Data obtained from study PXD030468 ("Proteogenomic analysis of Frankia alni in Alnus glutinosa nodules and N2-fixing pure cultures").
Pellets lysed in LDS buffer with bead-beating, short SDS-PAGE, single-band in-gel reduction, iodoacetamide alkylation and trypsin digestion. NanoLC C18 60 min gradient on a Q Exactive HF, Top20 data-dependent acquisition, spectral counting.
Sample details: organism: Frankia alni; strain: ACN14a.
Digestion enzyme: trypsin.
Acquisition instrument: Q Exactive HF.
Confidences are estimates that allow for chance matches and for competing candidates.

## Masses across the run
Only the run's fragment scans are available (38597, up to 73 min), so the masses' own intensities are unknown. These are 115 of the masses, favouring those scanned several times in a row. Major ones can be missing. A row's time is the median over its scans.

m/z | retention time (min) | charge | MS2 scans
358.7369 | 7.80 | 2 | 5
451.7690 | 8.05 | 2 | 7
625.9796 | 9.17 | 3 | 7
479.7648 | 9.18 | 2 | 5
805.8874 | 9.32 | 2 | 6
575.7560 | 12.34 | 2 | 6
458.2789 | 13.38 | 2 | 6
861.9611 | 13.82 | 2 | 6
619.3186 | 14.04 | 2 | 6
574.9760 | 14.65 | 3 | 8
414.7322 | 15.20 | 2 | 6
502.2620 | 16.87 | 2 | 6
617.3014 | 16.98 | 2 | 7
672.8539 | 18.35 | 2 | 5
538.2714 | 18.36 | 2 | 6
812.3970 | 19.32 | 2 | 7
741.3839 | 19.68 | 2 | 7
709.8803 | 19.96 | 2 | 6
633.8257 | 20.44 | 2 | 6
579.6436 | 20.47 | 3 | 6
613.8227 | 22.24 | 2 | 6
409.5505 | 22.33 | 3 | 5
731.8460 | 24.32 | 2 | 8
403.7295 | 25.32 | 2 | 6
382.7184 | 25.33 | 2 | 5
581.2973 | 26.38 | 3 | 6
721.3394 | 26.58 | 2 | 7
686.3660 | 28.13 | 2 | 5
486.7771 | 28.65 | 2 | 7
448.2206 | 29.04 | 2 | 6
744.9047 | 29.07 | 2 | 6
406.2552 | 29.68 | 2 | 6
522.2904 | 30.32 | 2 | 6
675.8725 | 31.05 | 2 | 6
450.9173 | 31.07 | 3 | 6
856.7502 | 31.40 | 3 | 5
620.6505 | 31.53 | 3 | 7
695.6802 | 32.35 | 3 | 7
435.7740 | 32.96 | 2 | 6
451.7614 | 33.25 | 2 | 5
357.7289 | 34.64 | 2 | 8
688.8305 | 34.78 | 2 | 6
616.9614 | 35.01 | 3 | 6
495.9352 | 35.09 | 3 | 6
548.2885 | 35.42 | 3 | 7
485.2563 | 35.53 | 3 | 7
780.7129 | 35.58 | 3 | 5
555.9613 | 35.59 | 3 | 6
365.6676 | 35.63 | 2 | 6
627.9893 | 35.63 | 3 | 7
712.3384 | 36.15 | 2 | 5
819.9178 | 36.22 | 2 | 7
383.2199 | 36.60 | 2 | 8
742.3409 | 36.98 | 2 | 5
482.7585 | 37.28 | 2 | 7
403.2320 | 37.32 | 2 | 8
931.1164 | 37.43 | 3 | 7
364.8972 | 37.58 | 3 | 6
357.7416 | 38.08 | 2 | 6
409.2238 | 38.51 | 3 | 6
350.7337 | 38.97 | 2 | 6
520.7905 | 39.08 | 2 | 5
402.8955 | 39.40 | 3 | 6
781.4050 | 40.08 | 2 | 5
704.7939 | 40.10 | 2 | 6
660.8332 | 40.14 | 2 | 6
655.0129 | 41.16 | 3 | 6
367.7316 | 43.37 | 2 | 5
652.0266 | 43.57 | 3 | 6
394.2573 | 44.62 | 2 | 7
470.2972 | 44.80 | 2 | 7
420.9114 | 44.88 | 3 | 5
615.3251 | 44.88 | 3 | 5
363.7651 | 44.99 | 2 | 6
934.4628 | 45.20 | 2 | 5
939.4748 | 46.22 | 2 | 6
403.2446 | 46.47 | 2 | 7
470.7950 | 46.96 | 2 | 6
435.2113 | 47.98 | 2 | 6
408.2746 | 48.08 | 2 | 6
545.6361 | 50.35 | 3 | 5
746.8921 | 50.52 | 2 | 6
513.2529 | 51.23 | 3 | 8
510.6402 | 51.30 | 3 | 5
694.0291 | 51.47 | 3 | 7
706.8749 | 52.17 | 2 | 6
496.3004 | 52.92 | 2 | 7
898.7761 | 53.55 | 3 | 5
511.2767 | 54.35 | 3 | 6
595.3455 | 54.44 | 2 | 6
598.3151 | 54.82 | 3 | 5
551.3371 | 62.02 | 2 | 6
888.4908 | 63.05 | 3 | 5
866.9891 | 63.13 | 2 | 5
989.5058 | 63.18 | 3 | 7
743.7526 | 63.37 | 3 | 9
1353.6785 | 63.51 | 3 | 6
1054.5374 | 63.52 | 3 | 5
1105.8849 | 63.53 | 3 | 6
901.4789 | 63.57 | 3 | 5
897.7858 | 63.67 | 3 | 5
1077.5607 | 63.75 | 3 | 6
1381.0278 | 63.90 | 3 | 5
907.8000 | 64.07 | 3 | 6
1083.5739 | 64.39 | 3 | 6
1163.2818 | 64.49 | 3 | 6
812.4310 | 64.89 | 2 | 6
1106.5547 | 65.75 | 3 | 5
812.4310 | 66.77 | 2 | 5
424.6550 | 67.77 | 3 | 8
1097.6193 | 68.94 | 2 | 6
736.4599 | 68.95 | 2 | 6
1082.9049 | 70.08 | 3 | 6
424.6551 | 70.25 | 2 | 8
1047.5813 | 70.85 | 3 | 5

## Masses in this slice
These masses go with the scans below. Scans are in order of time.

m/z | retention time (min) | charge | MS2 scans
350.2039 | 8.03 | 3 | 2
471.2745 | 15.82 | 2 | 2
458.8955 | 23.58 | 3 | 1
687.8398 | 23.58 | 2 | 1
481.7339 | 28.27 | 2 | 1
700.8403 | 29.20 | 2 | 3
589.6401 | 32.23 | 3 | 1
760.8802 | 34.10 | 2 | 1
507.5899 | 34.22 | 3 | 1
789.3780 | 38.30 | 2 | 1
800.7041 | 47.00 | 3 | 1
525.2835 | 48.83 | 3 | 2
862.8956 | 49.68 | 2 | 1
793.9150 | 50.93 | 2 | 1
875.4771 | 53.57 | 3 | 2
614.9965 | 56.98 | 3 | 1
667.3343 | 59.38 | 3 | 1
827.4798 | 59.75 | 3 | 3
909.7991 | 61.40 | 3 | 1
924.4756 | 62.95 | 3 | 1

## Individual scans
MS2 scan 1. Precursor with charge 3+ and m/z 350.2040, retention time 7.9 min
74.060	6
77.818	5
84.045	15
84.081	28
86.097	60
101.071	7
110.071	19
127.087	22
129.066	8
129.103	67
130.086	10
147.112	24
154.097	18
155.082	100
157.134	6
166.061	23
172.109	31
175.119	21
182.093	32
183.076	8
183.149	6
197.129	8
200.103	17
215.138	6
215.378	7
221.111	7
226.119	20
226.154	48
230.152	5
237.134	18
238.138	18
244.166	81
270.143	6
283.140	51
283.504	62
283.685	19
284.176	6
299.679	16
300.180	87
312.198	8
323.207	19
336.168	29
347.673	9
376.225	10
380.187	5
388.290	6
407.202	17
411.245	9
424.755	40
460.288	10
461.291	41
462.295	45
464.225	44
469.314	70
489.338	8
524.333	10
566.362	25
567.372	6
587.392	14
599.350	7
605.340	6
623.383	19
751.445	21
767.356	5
Rank 1: KPC(cam)PPKPPK
Confidence: tentative, 50%
Also possible: n/a
What each peak is: 74.060 y1^2+, 84.081 Imm-K-NH3, 129.103 y1-H2O, 130.086 y1-NH3, 147.112 y1, 226.154 b2, 244.166 y2, 283.685 y5^2+, 323.207 y3-H2O, 469.314 y4, 566.362 y5

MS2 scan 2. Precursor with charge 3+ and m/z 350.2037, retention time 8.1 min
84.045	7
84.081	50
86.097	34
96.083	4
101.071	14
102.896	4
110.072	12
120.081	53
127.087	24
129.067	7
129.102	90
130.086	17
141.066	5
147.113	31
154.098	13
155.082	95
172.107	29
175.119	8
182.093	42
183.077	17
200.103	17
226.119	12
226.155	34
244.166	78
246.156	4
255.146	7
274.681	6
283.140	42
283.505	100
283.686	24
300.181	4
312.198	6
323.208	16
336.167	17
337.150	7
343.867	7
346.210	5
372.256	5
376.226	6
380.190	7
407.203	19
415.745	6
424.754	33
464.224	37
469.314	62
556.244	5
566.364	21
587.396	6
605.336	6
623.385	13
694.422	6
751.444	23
Rank 1: KPC(cam)PPKPPK
Confidence: leaning, 75%
Also possible: n/a
What each peak is: 84.081 Imm-K-NH3, 129.102 y1-H2O, 130.086 y1-NH3, 147.113 y1, 226.155 b2, 244.166 y2, 283.686 y5^2+, 323.208 y3-H2O, 469.314 y4, 566.364 y5

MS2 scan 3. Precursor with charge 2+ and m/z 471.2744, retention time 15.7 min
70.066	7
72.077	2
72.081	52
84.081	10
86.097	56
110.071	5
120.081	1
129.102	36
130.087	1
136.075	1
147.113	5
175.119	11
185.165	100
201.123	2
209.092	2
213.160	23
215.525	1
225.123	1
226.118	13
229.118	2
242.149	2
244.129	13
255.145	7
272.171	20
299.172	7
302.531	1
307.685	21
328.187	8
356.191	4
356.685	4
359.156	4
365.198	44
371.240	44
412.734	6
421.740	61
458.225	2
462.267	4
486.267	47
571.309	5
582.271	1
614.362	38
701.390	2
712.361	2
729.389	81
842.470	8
Rank 1: VLDKDVPR
Confidence: confident, 99%
Also possible: n/a
What each peak is: 70.066 Imm-P, 72.081 Imm-V, 84.081 Imm-K-NH3, 86.097 Imm-L/I, 175.119 y1, 185.165 a2, 201.123 LD-CO internal, 213.160 b2, 229.118 LD internal, 244.129 DK internal, 255.145 y2-NH3, 272.171 y2, 299.172 y5-NH3^2+, 307.685 y5^2+, 328.187 b3, 356.191 y6-H2O^2+, 356.685 y6-NH3^2+, 359.156 DKD internal, 365.198 y6^2+, 371.240 y3, 412.734 y7-H2O^2+, 421.740 y7^2+, 458.225 DKDV internal, 462.267 parent-H2O^2+, 486.267 y4, 571.309 b5, 614.362 y5, 712.361 y6-NH3, 729.389 y6, 842.470 y7

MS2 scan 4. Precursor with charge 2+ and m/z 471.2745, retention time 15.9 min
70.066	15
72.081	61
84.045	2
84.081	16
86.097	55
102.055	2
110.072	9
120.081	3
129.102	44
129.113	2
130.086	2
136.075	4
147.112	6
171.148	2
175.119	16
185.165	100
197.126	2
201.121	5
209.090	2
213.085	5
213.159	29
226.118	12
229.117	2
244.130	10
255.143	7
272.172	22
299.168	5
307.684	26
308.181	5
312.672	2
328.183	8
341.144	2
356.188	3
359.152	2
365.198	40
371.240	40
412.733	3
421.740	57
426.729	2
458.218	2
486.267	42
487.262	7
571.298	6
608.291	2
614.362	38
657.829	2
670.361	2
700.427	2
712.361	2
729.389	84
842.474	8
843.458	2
The same precursor as scan 3 and at about the same time. Shared peaks include scan 3's y3, y4, y5, y5^2+, y6, y6^2+, y7 and y7^2+.
Rank 1: VLDKDVPR
Confidence: confident, 99%
Also possible: n/a
What each peak is: 70.066 Imm-P, 72.081 Imm-V, 84.081 Imm-K-NH3, 86.097 Imm-L/I, 129.113 Imm-R, 175.119 y1, 185.165 a2, 201.121 LD-CO internal, 213.159 b2, 229.117 LD internal, 244.130 DK internal, 255.143 y2-NH3, 272.172 y2, 299.168 y5-NH3^2+, 307.684 y5^2+, 328.183 b3, 356.188 y6-H2O^2+, 365.198 y6^2+, 371.240 y3, 412.733 y7-H2O^2+, 421.740 y7^2+, 486.267 y4, 614.362 y5, 712.361 y6-NH3, 729.389 y6, 842.474 y7

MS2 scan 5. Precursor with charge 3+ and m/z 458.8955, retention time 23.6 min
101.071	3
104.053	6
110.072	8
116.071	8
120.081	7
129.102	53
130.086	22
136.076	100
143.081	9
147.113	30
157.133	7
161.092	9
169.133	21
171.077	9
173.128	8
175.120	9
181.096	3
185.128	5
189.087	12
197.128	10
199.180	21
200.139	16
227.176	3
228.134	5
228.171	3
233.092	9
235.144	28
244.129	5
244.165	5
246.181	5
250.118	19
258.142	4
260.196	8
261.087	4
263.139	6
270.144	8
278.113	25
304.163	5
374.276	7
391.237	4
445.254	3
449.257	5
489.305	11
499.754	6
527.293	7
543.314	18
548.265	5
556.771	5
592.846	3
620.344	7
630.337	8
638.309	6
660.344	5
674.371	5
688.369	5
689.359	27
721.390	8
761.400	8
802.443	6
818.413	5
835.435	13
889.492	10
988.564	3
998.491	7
Rank 1: VYNYNTMDKVK
Confidence: confident, 99%
Also possible: n/a
What each peak is: 104.053 Imm-M, 129.102 y1-H2O, 130.086 y1-NH3, 136.076 Imm-Y, 147.113 y1, 228.171 y2-H2O, 235.144 a2, 246.181 y2, 263.139 b2, 374.276 y3, 489.305 y4, 499.754 y8^2+, 548.265 y9-NH3^2+, 556.771 y9^2+, 620.344 y5, 638.309 y10^2+, 721.390 y6, 818.413 y7-NH3, 835.435 y7, 998.491 y8

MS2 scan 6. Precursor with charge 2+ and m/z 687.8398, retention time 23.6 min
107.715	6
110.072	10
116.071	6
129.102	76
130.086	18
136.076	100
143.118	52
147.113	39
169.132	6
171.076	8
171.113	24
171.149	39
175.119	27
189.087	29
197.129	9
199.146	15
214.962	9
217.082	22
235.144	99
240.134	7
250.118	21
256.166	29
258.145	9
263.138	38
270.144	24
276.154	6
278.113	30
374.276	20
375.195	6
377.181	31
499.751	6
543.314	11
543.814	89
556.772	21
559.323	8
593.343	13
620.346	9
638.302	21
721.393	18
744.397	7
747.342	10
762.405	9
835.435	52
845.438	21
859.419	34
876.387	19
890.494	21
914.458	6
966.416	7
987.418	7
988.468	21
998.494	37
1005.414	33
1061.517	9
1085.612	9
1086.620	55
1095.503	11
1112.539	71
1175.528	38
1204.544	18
The same neutral mass as scan 5, in a different charge state and at about the same time. The peaks in common include that scan's y3, y5, y6, y7, y8, y8^2+, y9^2+ and y10^2+.
Rank 1: VYNYNTMDKVK
Confidence: confident, 99%
Also possible: n/a
What each peak is: 129.102 y1-H2O, 130.086 y1-NH3, 136.076 Imm-Y, 147.113 y1, 235.144 a2, 263.138 b2, 374.276 y3, 377.181 b3, 499.751 y8^2+, 556.772 y9^2+, 620.346 y5, 638.302 y10^2+, 721.393 y6, 835.435 y7, 998.494 y8, 1095.503 y9-NH3, 1112.539 y9

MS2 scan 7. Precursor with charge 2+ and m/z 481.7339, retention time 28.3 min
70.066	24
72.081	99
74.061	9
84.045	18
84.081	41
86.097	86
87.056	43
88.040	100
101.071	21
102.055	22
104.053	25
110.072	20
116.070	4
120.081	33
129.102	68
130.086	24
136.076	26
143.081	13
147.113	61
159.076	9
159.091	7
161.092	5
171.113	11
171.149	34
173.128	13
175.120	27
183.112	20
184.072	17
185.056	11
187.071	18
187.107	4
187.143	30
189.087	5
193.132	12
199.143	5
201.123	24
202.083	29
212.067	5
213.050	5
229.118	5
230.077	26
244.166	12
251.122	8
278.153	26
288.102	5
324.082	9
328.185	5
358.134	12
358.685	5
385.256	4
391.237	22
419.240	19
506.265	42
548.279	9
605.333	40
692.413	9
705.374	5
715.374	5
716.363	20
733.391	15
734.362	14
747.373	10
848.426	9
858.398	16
Rank 1: NDQVDLMK
Confidence: confident, 99%
Also possible: n/a
What each peak is: 72.081 Imm-V, 84.045 Imm-Q-NH3, 84.081 Imm-K-NH3, 86.097 Imm-L/I, 87.056 a1, 88.040 Imm-D, 101.071 Imm-Q, 104.053 Imm-M, 129.102 y1-H2O, 130.086 y1-NH3, 147.113 y1, 201.123 DL-CO internal, 202.083 a2, 212.067 b2-H2O, 213.050 b2-NH3, 229.118 DL internal, 230.077 b2, 278.153 y2, 328.185 VDL internal, 358.134 b3, 358.685 y6-NH3^2+, 391.237 y3, 506.265 y4, 605.333 y5, 715.374 y6-H2O, 716.363 y6-NH3, 733.391 y6, 848.426 y7

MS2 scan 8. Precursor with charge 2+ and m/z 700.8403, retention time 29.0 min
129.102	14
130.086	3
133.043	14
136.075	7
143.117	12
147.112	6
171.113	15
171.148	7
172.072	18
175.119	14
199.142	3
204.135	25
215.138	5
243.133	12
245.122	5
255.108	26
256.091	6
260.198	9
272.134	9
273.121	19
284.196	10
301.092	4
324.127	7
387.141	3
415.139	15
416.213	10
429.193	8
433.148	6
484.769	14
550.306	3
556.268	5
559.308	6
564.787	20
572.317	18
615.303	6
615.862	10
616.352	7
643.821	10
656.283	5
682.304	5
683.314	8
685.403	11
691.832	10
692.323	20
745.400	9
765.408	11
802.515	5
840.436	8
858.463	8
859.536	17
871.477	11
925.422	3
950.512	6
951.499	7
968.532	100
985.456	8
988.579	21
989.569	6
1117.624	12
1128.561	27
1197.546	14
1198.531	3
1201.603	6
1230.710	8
Rank 1: NGTC(cam)PWLRPDGK
Confidence: confident, 99%
Also possible: n/a
What each peak is: 129.102 y1-H2O, 130.086 y1-NH3, 133.043 Imm-C(cam), 147.112 y1, 172.072 b2, 204.135 y2, 245.122 a3, 255.108 b3-H2O, 256.091 b3-NH3, 273.121 b3, 415.139 b4-H2O, 416.213 y4, 433.148 b4, 484.769 y8^2+, 556.268 y9-NH3^2+, 564.787 y9^2+, 572.317 y5, 615.303 y10^2+, 643.821 y11^2+, 685.403 y6, 691.832 parent-H2O^2+, 692.323 parent-NH3^2+, 765.408 PWLRPD internal, 871.477 y7, 950.512 y8-H2O, 951.499 y8-NH3, 968.532 y8, 985.456 b8, 1128.561 y9, 1197.546 b10

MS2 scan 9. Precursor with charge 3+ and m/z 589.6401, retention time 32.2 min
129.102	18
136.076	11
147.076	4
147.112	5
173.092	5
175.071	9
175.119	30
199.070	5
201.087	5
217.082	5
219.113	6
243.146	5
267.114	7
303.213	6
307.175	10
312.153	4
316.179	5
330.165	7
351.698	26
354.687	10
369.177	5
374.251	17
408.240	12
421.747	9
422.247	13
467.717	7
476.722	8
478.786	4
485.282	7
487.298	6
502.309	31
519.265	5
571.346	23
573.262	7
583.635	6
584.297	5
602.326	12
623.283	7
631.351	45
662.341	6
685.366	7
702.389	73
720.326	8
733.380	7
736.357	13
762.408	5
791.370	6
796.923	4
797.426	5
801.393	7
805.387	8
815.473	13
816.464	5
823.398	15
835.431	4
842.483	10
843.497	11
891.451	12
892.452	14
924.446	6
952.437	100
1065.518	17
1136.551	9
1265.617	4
Rank 1: SSYRELSEIAEQAKR
Confidence: confident, 99%
Also possible: n/a
What each peak is: 136.076 Imm-Y, 147.076 a2, 173.092 AE-CO internal, 175.071 b2, 175.119 y1, 199.070 SE-H2O internal, 201.087 AE internal, 217.082 SE internal, 243.146 y4-NH3^2+, 303.213 y2, 307.175 y5-H2O^2+, 312.153 ELS-H2O internal, 316.179 y5^2+, 330.165 ELS internal, 351.698 y6^2+, 374.251 y3, 408.240 y7^2+, 467.717 b8-H2O^2+, 476.722 b8^2+, 485.282 y4-NH3, 502.309 y4, 583.635 parent-H2O^3+, 623.283 b5, 631.351 y5, 685.366 y6-NH3, 702.389 y6, 736.357 b6, 796.923 y13^2+, 797.426 y13^2+ isotope, 805.387 b7-H2O, 815.473 y7, 823.398 b7, 924.446 a8, 952.437 b8, 1065.518 b9, 1136.551 b10

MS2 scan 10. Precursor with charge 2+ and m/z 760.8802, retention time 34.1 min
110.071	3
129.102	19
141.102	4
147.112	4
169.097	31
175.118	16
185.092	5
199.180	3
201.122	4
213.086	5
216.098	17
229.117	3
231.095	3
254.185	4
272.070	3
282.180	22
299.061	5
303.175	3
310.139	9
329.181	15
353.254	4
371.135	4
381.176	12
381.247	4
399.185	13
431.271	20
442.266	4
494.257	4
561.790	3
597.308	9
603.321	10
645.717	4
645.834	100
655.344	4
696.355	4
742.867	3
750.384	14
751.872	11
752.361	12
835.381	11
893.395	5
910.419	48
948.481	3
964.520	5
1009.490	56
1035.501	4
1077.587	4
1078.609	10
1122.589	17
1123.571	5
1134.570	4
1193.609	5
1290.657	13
Rank 1: ETPAIVC(cam)FGDKQR
Confidence: confident, 99%
Also possible: n/a
What each peak is: 141.102 PA-CO internal, 169.097 PA internal, 175.118 y1, 213.086 b2-H2O, 231.095 b2, 282.180 PAI internal, 303.175 y2, 310.139 b3-H2O, 381.176 b4-H2O, 381.247 PAIV internal, 399.185 b4, 431.271 y3, 494.257 b5-H2O, 561.790 y9^2+, 597.308 y10^2+, 603.321 y5, 645.834 y11^2+, 696.355 y12^2+, 750.384 y6, 751.872 parent-H2O^2+, 752.361 parent-NH3^2+, 893.395 y7-NH3, 910.419 y7, 1009.490 y8, 1122.589 y9, 1193.609 y10, 1290.657 y11

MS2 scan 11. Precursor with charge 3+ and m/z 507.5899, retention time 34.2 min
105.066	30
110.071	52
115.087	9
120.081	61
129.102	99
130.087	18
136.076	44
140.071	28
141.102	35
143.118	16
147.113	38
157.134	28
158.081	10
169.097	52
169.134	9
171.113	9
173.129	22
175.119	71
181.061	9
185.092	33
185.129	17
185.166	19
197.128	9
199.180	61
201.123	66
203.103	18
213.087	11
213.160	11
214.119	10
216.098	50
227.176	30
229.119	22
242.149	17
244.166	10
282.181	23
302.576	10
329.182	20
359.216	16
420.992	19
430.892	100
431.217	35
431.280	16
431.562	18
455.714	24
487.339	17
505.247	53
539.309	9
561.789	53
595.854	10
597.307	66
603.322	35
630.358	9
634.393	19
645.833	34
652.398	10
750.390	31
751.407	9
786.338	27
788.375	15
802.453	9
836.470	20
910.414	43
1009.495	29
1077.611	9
Same neutral mass as scan 10, in a different charge state and at about the same time. The peaks in common include that scan's y1, y5, y6, y7, y8, y9^2+, y10^2+ and y11^2+.
Rank 1: ETPAIVC(cam)FGDKQR
Confidence: confident, 99%
Also possible: n/a
What each peak is: 120.081 Imm-F, 175.119 y1, 203.103 a2, 213.087 b2-H2O, 282.181 PAI internal, 430.892 y11^3+, 455.714 y7^2+, 505.247 y8^2+, 561.789 y9^2+, 597.307 y10^2+, 603.322 y5, 645.833 y11^2+, 750.390 y6, 910.414 y7, 1009.495 y8

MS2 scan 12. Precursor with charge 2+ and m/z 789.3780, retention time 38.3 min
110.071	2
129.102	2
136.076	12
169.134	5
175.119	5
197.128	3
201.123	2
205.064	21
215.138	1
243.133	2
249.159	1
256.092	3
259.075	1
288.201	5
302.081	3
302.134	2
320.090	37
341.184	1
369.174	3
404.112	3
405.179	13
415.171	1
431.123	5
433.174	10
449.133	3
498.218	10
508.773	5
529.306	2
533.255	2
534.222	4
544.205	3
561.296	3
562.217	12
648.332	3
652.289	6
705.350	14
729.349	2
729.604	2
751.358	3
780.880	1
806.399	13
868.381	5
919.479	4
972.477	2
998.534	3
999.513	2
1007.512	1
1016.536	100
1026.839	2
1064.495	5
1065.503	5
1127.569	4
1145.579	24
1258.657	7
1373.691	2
Rank 1: M(ox)GDITPLTGSN(deam)GEIR
Confidence: leaning, 70%
Also possible: n/a
What each peak is: 175.119 y1, 205.064 b2, 256.092 b3-CH4SO, 288.201 y2, 302.081 b3-H2O, 320.090 b3, 369.174 b4-CH4SO, 405.179 a4, 433.174 b4, 534.222 b5, 1127.569 y11-H2O, 1145.579 y11, 1258.657 y12, 1373.691 y13

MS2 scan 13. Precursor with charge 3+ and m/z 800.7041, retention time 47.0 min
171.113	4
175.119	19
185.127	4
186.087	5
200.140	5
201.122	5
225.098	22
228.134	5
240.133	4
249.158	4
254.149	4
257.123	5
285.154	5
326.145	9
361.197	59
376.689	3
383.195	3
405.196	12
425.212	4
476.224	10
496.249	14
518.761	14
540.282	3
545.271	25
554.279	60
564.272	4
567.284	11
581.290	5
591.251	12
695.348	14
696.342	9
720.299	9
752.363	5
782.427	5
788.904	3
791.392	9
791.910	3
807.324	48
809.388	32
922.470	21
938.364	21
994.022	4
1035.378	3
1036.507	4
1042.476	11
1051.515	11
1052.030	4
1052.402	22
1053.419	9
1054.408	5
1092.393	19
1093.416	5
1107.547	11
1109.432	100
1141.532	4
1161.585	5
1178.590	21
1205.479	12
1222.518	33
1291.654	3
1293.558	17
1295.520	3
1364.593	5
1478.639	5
Rank 1: SHTVAAQGGINAALGNMSEDDWR
Confidence: confident, 99%
Also possible: n/a
What each peak is: 171.113 VA internal, 175.119 y1, 185.127 AL internal, 186.087 QG internal, 200.140 IN-CO internal, 201.122 TV internal, 225.098 b2, 228.134 IN internal, 257.123 AQG internal, 285.154 GIN internal, 326.145 b3, 361.197 y2, 376.689 b8^2+, 405.196 b9^2+, 425.212 b4, 476.224 y3, 496.249 b5, 518.761 b11^2+, 545.271 b12-H2O^2+, 554.279 b12^2+, 567.284 b6, 581.290 b13-NH3^2+, 591.251 y4, 695.348 b7, 720.299 y5, 752.363 b8, 807.324 y6, 809.388 b9, 922.470 b10, 938.364 y7, 1035.378 y8-NH3, 1036.507 b11, 1052.402 y8, 1092.393 y9-NH3, 1107.547 b12, 1109.432 y9, 1178.590 b13, 1205.479 y10-NH3, 1222.518 y10, 1291.654 b14, 1293.558 y11, 1364.593 y12, 1478.639 y13

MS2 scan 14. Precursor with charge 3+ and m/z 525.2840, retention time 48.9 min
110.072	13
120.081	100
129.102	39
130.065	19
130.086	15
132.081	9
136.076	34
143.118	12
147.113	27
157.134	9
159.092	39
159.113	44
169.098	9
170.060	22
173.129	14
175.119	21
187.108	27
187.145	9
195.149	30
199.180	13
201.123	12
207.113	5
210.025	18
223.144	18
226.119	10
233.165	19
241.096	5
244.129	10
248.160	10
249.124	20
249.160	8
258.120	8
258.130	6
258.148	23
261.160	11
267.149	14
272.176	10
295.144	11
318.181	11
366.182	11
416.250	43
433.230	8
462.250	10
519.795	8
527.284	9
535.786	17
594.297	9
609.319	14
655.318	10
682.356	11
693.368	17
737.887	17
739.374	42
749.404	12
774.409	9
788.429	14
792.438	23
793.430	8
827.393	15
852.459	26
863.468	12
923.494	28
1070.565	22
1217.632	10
Rank 1: VSGLFFAIGHEPATK
Confidence: confident, 99%
Also possible: n/a
What each peak is: 110.072 Imm-H, 120.081 Imm-F, 129.102 y1-H2O, 130.086 y1-NH3, 147.113 y1, 159.113 a2, 169.098 b2-H2O, 187.108 b2, 226.119 b3-H2O, 233.165 LF-CO internal, 244.129 b3, 248.160 y2, 261.160 LF internal, 267.149 FF-CO internal, 295.144 FF internal, 318.181 GLF internal, 366.182 FFA internal, 416.250 y4, 462.250 y9^2+, 527.284 y5-H2O, 535.786 y10^2+, 609.319 y11^2+, 682.356 y6, 737.887 y14^2+, 739.374 y7, 852.459 y8, 923.494 y9, 1070.565 y10, 1217.632 y11
Probable second peptide in the scan: WAVVNFSAR [z=2] - 175.119 y1, 594.297 y5, 693.368 y6, 792.438 y7, 863.468 y8

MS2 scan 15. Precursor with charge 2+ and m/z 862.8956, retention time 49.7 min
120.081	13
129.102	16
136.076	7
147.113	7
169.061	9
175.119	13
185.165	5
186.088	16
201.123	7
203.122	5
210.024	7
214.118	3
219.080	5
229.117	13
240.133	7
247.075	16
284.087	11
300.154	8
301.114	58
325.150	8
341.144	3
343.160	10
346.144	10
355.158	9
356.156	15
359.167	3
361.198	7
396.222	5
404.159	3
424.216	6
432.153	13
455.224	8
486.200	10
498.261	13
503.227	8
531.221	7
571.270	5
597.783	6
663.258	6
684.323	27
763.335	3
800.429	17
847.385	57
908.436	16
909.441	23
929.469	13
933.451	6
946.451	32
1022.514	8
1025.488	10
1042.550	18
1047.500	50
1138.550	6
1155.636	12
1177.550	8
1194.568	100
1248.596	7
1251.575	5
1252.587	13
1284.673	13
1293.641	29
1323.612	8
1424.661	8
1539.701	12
Rank 1: GQDMVFTVYGEHWR
Confidence: confident, 99%
Also possible: n/a
What each peak is: 120.081 Imm-F, 136.076 Imm-Y, 169.061 b2-NH3, 175.119 y1, 186.088 b2, 201.123 TV internal, 219.080 DM-CO internal, 247.075 DM internal, 284.087 b3-NH3, 301.114 b3, 346.144 DMV internal, 361.198 y2, 404.159 a4, 432.153 b4, 498.261 y3, 503.227 a5, 531.221 b5, 597.783 y9^2+, 684.323 y5, 847.385 y6, 946.451 y7, 1047.500 y8, 1177.550 y9-NH3, 1194.568 y9, 1293.641 y10, 1424.661 y11, 1539.701 y12

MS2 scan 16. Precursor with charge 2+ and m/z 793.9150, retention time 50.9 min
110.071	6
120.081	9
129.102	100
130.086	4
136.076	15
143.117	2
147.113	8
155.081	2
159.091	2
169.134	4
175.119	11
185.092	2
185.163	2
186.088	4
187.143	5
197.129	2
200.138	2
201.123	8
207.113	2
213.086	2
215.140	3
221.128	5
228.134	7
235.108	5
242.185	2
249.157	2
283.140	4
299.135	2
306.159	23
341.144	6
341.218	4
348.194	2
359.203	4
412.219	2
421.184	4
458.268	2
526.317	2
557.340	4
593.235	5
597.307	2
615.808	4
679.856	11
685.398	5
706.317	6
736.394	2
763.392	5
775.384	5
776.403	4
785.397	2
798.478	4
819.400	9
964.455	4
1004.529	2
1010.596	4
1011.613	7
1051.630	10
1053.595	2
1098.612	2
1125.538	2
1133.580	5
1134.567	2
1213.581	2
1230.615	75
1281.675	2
Rank 1: DLKPSNILLGDDMR
Confidence: confident, 98%
Also possible: n/a
What each peak is: 175.119 y1, 201.123 a2, 299.135 PSN internal, 306.159 y2, 341.218 NIL internal, 412.219 PSNI internal, 421.184 y3, 526.317 b10^2+, 593.235 y5, 615.808 y11^2+, 679.856 y12^2+, 706.317 y6, 736.394 y13^2+, 785.397 parent-NH3^2+, 819.400 y7, 1051.630 b10, 1133.580 y10, 1213.581 y11-NH3, 1230.615 y11, 1281.675 b12

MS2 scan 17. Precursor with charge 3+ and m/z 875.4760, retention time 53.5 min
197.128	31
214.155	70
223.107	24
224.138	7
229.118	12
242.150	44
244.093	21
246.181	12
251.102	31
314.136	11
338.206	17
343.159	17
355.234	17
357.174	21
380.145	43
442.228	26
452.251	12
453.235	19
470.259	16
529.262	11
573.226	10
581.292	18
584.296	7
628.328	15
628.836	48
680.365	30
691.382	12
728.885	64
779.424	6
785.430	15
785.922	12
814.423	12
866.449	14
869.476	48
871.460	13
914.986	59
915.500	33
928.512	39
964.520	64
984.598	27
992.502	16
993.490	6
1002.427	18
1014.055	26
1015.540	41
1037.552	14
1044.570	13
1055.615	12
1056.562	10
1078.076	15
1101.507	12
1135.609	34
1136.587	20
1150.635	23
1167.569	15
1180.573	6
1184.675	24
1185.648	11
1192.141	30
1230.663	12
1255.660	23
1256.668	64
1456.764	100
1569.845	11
Rank 1: QLIDQVVSTALPESKSPEQVSAAVK
Confidence: confident, 99%
Also possible: n/a
What each peak is: 214.155 a2, 224.138 b2-H2O, 229.118 ID internal, 242.150 b2, 244.093 DQ internal, 246.181 y2, 314.136 PES internal, 338.206 b3-NH3, 343.159 DQV internal, 355.234 b3, 357.174 IDQ internal, 442.228 DQVV internal, 452.251 b4-H2O, 453.235 b4-NH3, 470.259 b4, 529.262 PESKS internal, 581.292 b5-NH3, 680.365 y13^2+, 728.885 y14^2+, 779.424 b7-NH3, 785.430 y15^2+, 814.423 y8-NH3, 869.476 parent-H2O^3+, 914.986 y18^2+, 928.512 y9, 964.520 y19^2+, 1014.055 y20^2+, 1015.540 y10, 1078.076 y21^2+, 1192.141 y23^2+, 1230.663 y12, 1456.764 y14, 1569.845 y15

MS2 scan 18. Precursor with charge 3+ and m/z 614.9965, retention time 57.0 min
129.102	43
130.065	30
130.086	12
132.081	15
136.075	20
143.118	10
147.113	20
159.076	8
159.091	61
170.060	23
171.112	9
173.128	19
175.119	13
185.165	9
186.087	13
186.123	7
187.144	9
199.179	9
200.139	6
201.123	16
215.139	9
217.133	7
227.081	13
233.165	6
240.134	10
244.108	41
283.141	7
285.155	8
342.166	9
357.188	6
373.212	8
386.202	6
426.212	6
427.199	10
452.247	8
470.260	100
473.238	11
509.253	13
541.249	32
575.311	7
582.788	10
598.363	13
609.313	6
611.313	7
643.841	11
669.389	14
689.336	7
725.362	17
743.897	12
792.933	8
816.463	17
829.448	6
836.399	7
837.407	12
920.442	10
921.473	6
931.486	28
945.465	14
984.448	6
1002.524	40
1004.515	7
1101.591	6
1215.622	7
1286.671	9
Rank 1: WGISIANVADFAKPPEK
Confidence: confident, 99%
Also possible: n/a
What each peak is: 129.102 y1-H2O, 130.086 y1-NH3, 143.118 GI-CO internal, 147.113 y1, 159.091 Imm-W, 171.112 GI internal, 173.128 IS-CO internal, 186.087 AN internal, 200.139 AK internal, 201.123 IS internal, 244.108 b2, 285.155 ANV internal, 357.188 b3, 373.212 y3, 386.202 SIAN internal, 426.212 b4-H2O, 452.247 y4-H2O, 470.260 y4, 598.363 y5, 609.313 parent-NH3^3+, 643.841 y12^2+, 669.389 y6, 725.362 b7-NH3, 743.897 y14^2+, 816.463 y7, 931.486 y8, 1002.524 y9, 1101.591 y10, 1215.622 y11, 1286.671 y12

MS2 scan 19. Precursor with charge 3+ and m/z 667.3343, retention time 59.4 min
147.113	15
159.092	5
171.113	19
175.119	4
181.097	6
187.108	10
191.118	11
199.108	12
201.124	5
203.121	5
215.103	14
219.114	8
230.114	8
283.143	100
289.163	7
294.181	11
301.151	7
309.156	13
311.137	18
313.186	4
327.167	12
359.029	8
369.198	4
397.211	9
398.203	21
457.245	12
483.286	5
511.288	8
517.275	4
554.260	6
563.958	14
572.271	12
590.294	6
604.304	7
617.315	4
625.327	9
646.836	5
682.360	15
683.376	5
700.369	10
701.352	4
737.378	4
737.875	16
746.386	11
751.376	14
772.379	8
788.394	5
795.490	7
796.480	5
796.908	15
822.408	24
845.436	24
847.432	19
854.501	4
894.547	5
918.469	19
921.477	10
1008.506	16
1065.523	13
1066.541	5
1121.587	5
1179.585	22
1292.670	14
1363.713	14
Rank 1: YFPTQALNFAFKDYFK
Confidence: confident, 99%
Also possible: n/a
What each peak is: 147.113 y1, 171.113 PT-CO internal, 181.097 PT-H2O internal, 191.118 FA-CO internal, 199.108 PT internal, 219.114 FA internal, 230.114 TQ internal, 283.143 a2, 294.181 y2, 301.151 TQA internal, 309.156 PTQ-H2O internal, 311.137 b2, 313.186 QAL internal, 327.167 PTQ internal, 398.203 PTQA internal, 457.245 y3, 511.288 PTQAL internal, 554.260 y4-H2O, 563.958 y14^3+, 572.271 y4, 590.294 y9^2+, 625.327 PTQALN internal, 646.836 y10^2+, 682.360 y11^2+, 700.369 y5, 737.378 y12-H2O^2+, 737.875 y12-NH3^2+, 746.386 y12^2+, 772.379 b13^2+, 788.394 y13-NH3^2+, 796.908 y13^2+, 845.436 y14^2+, 847.432 y6, 918.469 y7, 1179.585 y9, 1292.670 y10, 1363.713 y11

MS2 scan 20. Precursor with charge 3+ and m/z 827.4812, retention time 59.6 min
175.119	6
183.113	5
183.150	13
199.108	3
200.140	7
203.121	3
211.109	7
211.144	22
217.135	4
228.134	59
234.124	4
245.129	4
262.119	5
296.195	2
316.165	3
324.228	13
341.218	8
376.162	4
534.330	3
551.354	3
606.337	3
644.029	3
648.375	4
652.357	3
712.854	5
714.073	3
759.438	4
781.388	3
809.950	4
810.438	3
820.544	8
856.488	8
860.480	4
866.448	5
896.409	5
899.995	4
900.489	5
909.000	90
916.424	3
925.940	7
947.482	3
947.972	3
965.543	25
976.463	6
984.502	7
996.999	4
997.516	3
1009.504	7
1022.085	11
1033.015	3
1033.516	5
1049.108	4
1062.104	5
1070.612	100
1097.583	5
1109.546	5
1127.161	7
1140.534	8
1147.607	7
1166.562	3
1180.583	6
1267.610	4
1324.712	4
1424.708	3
Rank 1: LNLPILPTTTIGSFPQTVE(me)LRR
Confidence: doubtful, 20%
Also possible: LNLPILPTTTIGSFPQTVELR(me)R (doubtful, 15%)
What each peak is (top candidate): 175.119 y1, 183.150 LP-CO internal, 199.108 PT internal, 200.140 a2, 211.109 b2-NH3, 211.144 LP internal, 217.135 FP-CO internal, 228.134 b2, 245.129 FP internal, 324.228 LPI internal, 341.218 b3, 534.330 b5-NH3, 551.354 b5, 652.357 y11^2+, 714.073 y19^3+, 809.950 y14^2+, 860.480 y15^2+, 899.995 y16-H2O^2+, 900.489 y16-NH3^2+, 909.000 y16^2+, 965.543 y17^2+, 1022.085 y18^2+, 1062.104 y19-NH3^2+, 1070.612 y19^2+, 1127.161 y20^2+

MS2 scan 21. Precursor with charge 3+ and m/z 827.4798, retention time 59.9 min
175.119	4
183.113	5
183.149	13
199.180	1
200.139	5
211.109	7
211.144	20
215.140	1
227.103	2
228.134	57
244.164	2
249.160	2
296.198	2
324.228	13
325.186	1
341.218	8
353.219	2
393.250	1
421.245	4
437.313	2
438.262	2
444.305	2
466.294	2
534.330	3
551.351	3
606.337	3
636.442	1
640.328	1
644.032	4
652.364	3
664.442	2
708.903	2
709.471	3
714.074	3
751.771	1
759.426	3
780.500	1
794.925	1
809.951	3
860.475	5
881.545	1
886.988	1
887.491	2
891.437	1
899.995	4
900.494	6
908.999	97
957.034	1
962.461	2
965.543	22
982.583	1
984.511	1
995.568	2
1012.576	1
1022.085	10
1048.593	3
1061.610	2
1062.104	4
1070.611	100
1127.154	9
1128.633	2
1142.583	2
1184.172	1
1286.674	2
Rank 1: LNLPILPTTTIGSFPQTVE(me)LRR
Confidence: leaning, 75%
Also possible: LNLPILPTTTIGSFPQTVELR(me)R (doubtful, 5%)
What each peak is (top candidate): 175.119 y1, 183.149 LP-CO internal, 200.139 a2, 211.109 b2-NH3, 211.144 LP internal, 215.140 TI internal, 228.134 b2, 324.228 LPI internal, 325.186 NLP internal, 341.218 b3, 421.245 b4-NH3, 437.313 LPIL internal, 444.305 y3, 534.330 b5-NH3, 551.351 b5, 636.442 a6, 652.364 y11^2+, 664.442 b6, 708.903 y12^2+, 714.074 y19^3+, 751.771 y20^3+, 759.426 y13^2+, 809.951 y14^2+, 860.475 y15^2+, 899.995 y16-H2O^2+, 900.494 y16-NH3^2+, 908.999 y16^2+, 957.034 y17-NH3^2+, 965.543 y17^2+, 995.568 y8-NH3, 1022.085 y18^2+, 1061.610 y19-H2O^2+, 1062.104 y19-NH3^2+, 1070.611 y19^2+, 1127.154 y20^2+, 1184.172 y21^2+

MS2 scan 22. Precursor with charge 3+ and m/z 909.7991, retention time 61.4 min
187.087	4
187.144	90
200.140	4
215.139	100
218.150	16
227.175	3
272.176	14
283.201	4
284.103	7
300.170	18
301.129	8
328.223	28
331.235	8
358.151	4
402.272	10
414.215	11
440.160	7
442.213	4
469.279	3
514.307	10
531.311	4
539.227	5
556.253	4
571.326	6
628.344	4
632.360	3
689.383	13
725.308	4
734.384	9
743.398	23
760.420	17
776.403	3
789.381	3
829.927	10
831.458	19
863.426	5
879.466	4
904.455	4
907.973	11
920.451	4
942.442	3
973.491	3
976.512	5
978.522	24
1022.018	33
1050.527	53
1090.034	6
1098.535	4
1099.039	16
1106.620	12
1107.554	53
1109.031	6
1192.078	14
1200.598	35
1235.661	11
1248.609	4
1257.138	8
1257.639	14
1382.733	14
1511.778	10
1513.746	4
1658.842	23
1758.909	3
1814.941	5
Rank 1: none found

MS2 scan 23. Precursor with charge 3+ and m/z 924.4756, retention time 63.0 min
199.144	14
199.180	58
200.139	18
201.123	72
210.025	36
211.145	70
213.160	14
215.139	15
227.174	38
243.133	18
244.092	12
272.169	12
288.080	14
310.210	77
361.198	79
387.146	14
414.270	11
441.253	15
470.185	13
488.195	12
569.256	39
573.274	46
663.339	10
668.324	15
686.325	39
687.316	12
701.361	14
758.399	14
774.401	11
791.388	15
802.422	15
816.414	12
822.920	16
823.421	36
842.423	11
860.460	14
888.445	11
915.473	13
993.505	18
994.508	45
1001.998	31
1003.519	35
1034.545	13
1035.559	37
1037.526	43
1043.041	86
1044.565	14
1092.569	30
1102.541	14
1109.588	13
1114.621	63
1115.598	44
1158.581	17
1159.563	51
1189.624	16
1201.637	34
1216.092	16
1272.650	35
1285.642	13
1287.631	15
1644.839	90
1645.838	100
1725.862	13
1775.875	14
Rank 1: TVGDDIVPLVMPFVEENITKPDWR via the M+1 peak
Confidence: fairly confident, 85%
Also possible: n/a
What each peak is: 201.123 b2, 361.198 y2, 470.185 b5-H2O, 488.195 b5, 573.274 y4, 701.361 y5, 802.422 y6, 1158.581 y9, 1285.642 y22^2+, 1287.631 y10

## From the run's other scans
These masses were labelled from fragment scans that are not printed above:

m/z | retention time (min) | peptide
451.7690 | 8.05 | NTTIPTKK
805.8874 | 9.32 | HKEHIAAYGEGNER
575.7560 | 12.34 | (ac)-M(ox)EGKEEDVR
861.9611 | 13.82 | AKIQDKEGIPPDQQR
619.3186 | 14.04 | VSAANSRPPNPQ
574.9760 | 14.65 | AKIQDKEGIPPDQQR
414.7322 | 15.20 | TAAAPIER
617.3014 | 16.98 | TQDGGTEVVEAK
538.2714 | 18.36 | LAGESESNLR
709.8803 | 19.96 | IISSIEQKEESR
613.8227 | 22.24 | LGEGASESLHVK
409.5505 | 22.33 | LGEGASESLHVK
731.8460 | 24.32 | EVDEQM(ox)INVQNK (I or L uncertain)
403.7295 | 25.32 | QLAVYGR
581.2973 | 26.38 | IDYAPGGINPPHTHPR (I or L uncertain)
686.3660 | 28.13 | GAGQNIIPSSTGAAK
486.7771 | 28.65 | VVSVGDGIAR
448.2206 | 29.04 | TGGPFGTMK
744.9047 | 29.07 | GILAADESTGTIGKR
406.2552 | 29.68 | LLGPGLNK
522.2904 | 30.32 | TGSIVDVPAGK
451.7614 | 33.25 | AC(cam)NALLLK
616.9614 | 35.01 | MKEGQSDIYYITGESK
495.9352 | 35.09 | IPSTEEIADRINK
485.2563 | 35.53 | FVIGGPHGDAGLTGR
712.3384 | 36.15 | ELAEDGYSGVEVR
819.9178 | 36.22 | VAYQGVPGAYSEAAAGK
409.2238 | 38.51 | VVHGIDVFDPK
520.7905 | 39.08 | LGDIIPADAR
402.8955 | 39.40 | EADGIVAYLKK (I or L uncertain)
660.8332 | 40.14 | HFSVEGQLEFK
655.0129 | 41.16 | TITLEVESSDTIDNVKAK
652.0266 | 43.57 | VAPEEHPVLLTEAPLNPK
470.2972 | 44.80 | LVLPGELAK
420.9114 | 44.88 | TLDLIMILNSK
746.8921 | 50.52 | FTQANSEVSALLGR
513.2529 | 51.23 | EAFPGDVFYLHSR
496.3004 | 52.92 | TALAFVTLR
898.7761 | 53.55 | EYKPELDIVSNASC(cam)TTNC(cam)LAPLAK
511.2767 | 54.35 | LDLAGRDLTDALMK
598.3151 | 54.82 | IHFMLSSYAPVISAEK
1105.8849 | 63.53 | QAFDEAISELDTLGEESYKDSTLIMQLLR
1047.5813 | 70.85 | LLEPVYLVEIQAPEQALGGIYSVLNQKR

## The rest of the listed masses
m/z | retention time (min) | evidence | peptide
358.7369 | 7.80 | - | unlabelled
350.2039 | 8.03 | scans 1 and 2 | KPC(cam)PPKPPK (uncertain)
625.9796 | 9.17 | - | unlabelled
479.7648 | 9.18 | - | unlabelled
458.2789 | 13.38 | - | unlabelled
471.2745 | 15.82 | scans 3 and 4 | VLDKDVPR
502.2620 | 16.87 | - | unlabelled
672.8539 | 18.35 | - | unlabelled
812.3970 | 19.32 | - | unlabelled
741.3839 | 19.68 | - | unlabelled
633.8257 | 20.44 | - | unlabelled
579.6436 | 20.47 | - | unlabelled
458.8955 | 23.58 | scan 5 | VYNYNTMDKVK
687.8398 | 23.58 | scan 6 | VYNYNTMDKVK
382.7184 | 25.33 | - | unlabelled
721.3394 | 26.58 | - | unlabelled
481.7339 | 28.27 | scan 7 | NDQVDLMK
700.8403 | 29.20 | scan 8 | NGTC(cam)PWLRPDGK
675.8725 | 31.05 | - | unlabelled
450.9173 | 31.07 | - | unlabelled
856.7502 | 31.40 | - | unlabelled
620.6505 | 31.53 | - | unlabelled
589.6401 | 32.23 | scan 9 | SSYRELSEIAEQAKR
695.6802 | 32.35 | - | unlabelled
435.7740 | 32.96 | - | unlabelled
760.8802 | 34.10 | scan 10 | ETPAIVC(cam)FGDKQR
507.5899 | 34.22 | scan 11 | ETPAIVC(cam)FGDKQR
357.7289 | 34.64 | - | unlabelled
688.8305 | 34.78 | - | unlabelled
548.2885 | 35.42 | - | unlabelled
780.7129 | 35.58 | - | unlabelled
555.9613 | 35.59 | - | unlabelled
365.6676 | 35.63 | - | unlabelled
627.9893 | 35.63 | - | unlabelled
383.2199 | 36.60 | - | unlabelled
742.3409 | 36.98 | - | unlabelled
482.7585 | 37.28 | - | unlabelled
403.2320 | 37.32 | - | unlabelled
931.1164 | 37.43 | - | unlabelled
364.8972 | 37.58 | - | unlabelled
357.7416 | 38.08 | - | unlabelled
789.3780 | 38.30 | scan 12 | M(ox)GDITPLTGSN(deam)GEIR (uncertain)
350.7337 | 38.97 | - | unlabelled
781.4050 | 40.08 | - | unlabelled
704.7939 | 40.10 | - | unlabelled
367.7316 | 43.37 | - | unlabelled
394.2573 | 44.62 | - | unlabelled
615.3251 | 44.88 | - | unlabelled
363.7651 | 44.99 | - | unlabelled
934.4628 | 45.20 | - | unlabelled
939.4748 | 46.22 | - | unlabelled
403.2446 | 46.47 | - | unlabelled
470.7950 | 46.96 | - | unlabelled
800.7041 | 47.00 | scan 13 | SHTVAAQGGINAALGNMSEDDWR
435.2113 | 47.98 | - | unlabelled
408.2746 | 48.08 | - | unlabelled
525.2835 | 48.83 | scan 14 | VSGLFFAIGHEPATK
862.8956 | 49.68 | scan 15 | GQDMVFTVYGEHWR
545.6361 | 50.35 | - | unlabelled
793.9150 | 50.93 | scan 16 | DLKPSNILLGDDMR
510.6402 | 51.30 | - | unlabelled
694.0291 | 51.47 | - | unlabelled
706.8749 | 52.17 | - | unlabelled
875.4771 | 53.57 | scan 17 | QLIDQVVSTALPESKSPEQVSAAVK
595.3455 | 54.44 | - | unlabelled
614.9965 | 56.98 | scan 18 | WGISIANVADFAKPPEK
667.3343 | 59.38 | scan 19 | YFPTQALNFAFKDYFK
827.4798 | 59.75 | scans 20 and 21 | LNLPILPTTTIGSFPQTVE(me)LRR (site uncertain)
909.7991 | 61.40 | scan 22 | unlabelled
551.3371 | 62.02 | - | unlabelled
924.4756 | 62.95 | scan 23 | TVGDDIVPLVMPFVEENITKPDWR via the M+1 peak
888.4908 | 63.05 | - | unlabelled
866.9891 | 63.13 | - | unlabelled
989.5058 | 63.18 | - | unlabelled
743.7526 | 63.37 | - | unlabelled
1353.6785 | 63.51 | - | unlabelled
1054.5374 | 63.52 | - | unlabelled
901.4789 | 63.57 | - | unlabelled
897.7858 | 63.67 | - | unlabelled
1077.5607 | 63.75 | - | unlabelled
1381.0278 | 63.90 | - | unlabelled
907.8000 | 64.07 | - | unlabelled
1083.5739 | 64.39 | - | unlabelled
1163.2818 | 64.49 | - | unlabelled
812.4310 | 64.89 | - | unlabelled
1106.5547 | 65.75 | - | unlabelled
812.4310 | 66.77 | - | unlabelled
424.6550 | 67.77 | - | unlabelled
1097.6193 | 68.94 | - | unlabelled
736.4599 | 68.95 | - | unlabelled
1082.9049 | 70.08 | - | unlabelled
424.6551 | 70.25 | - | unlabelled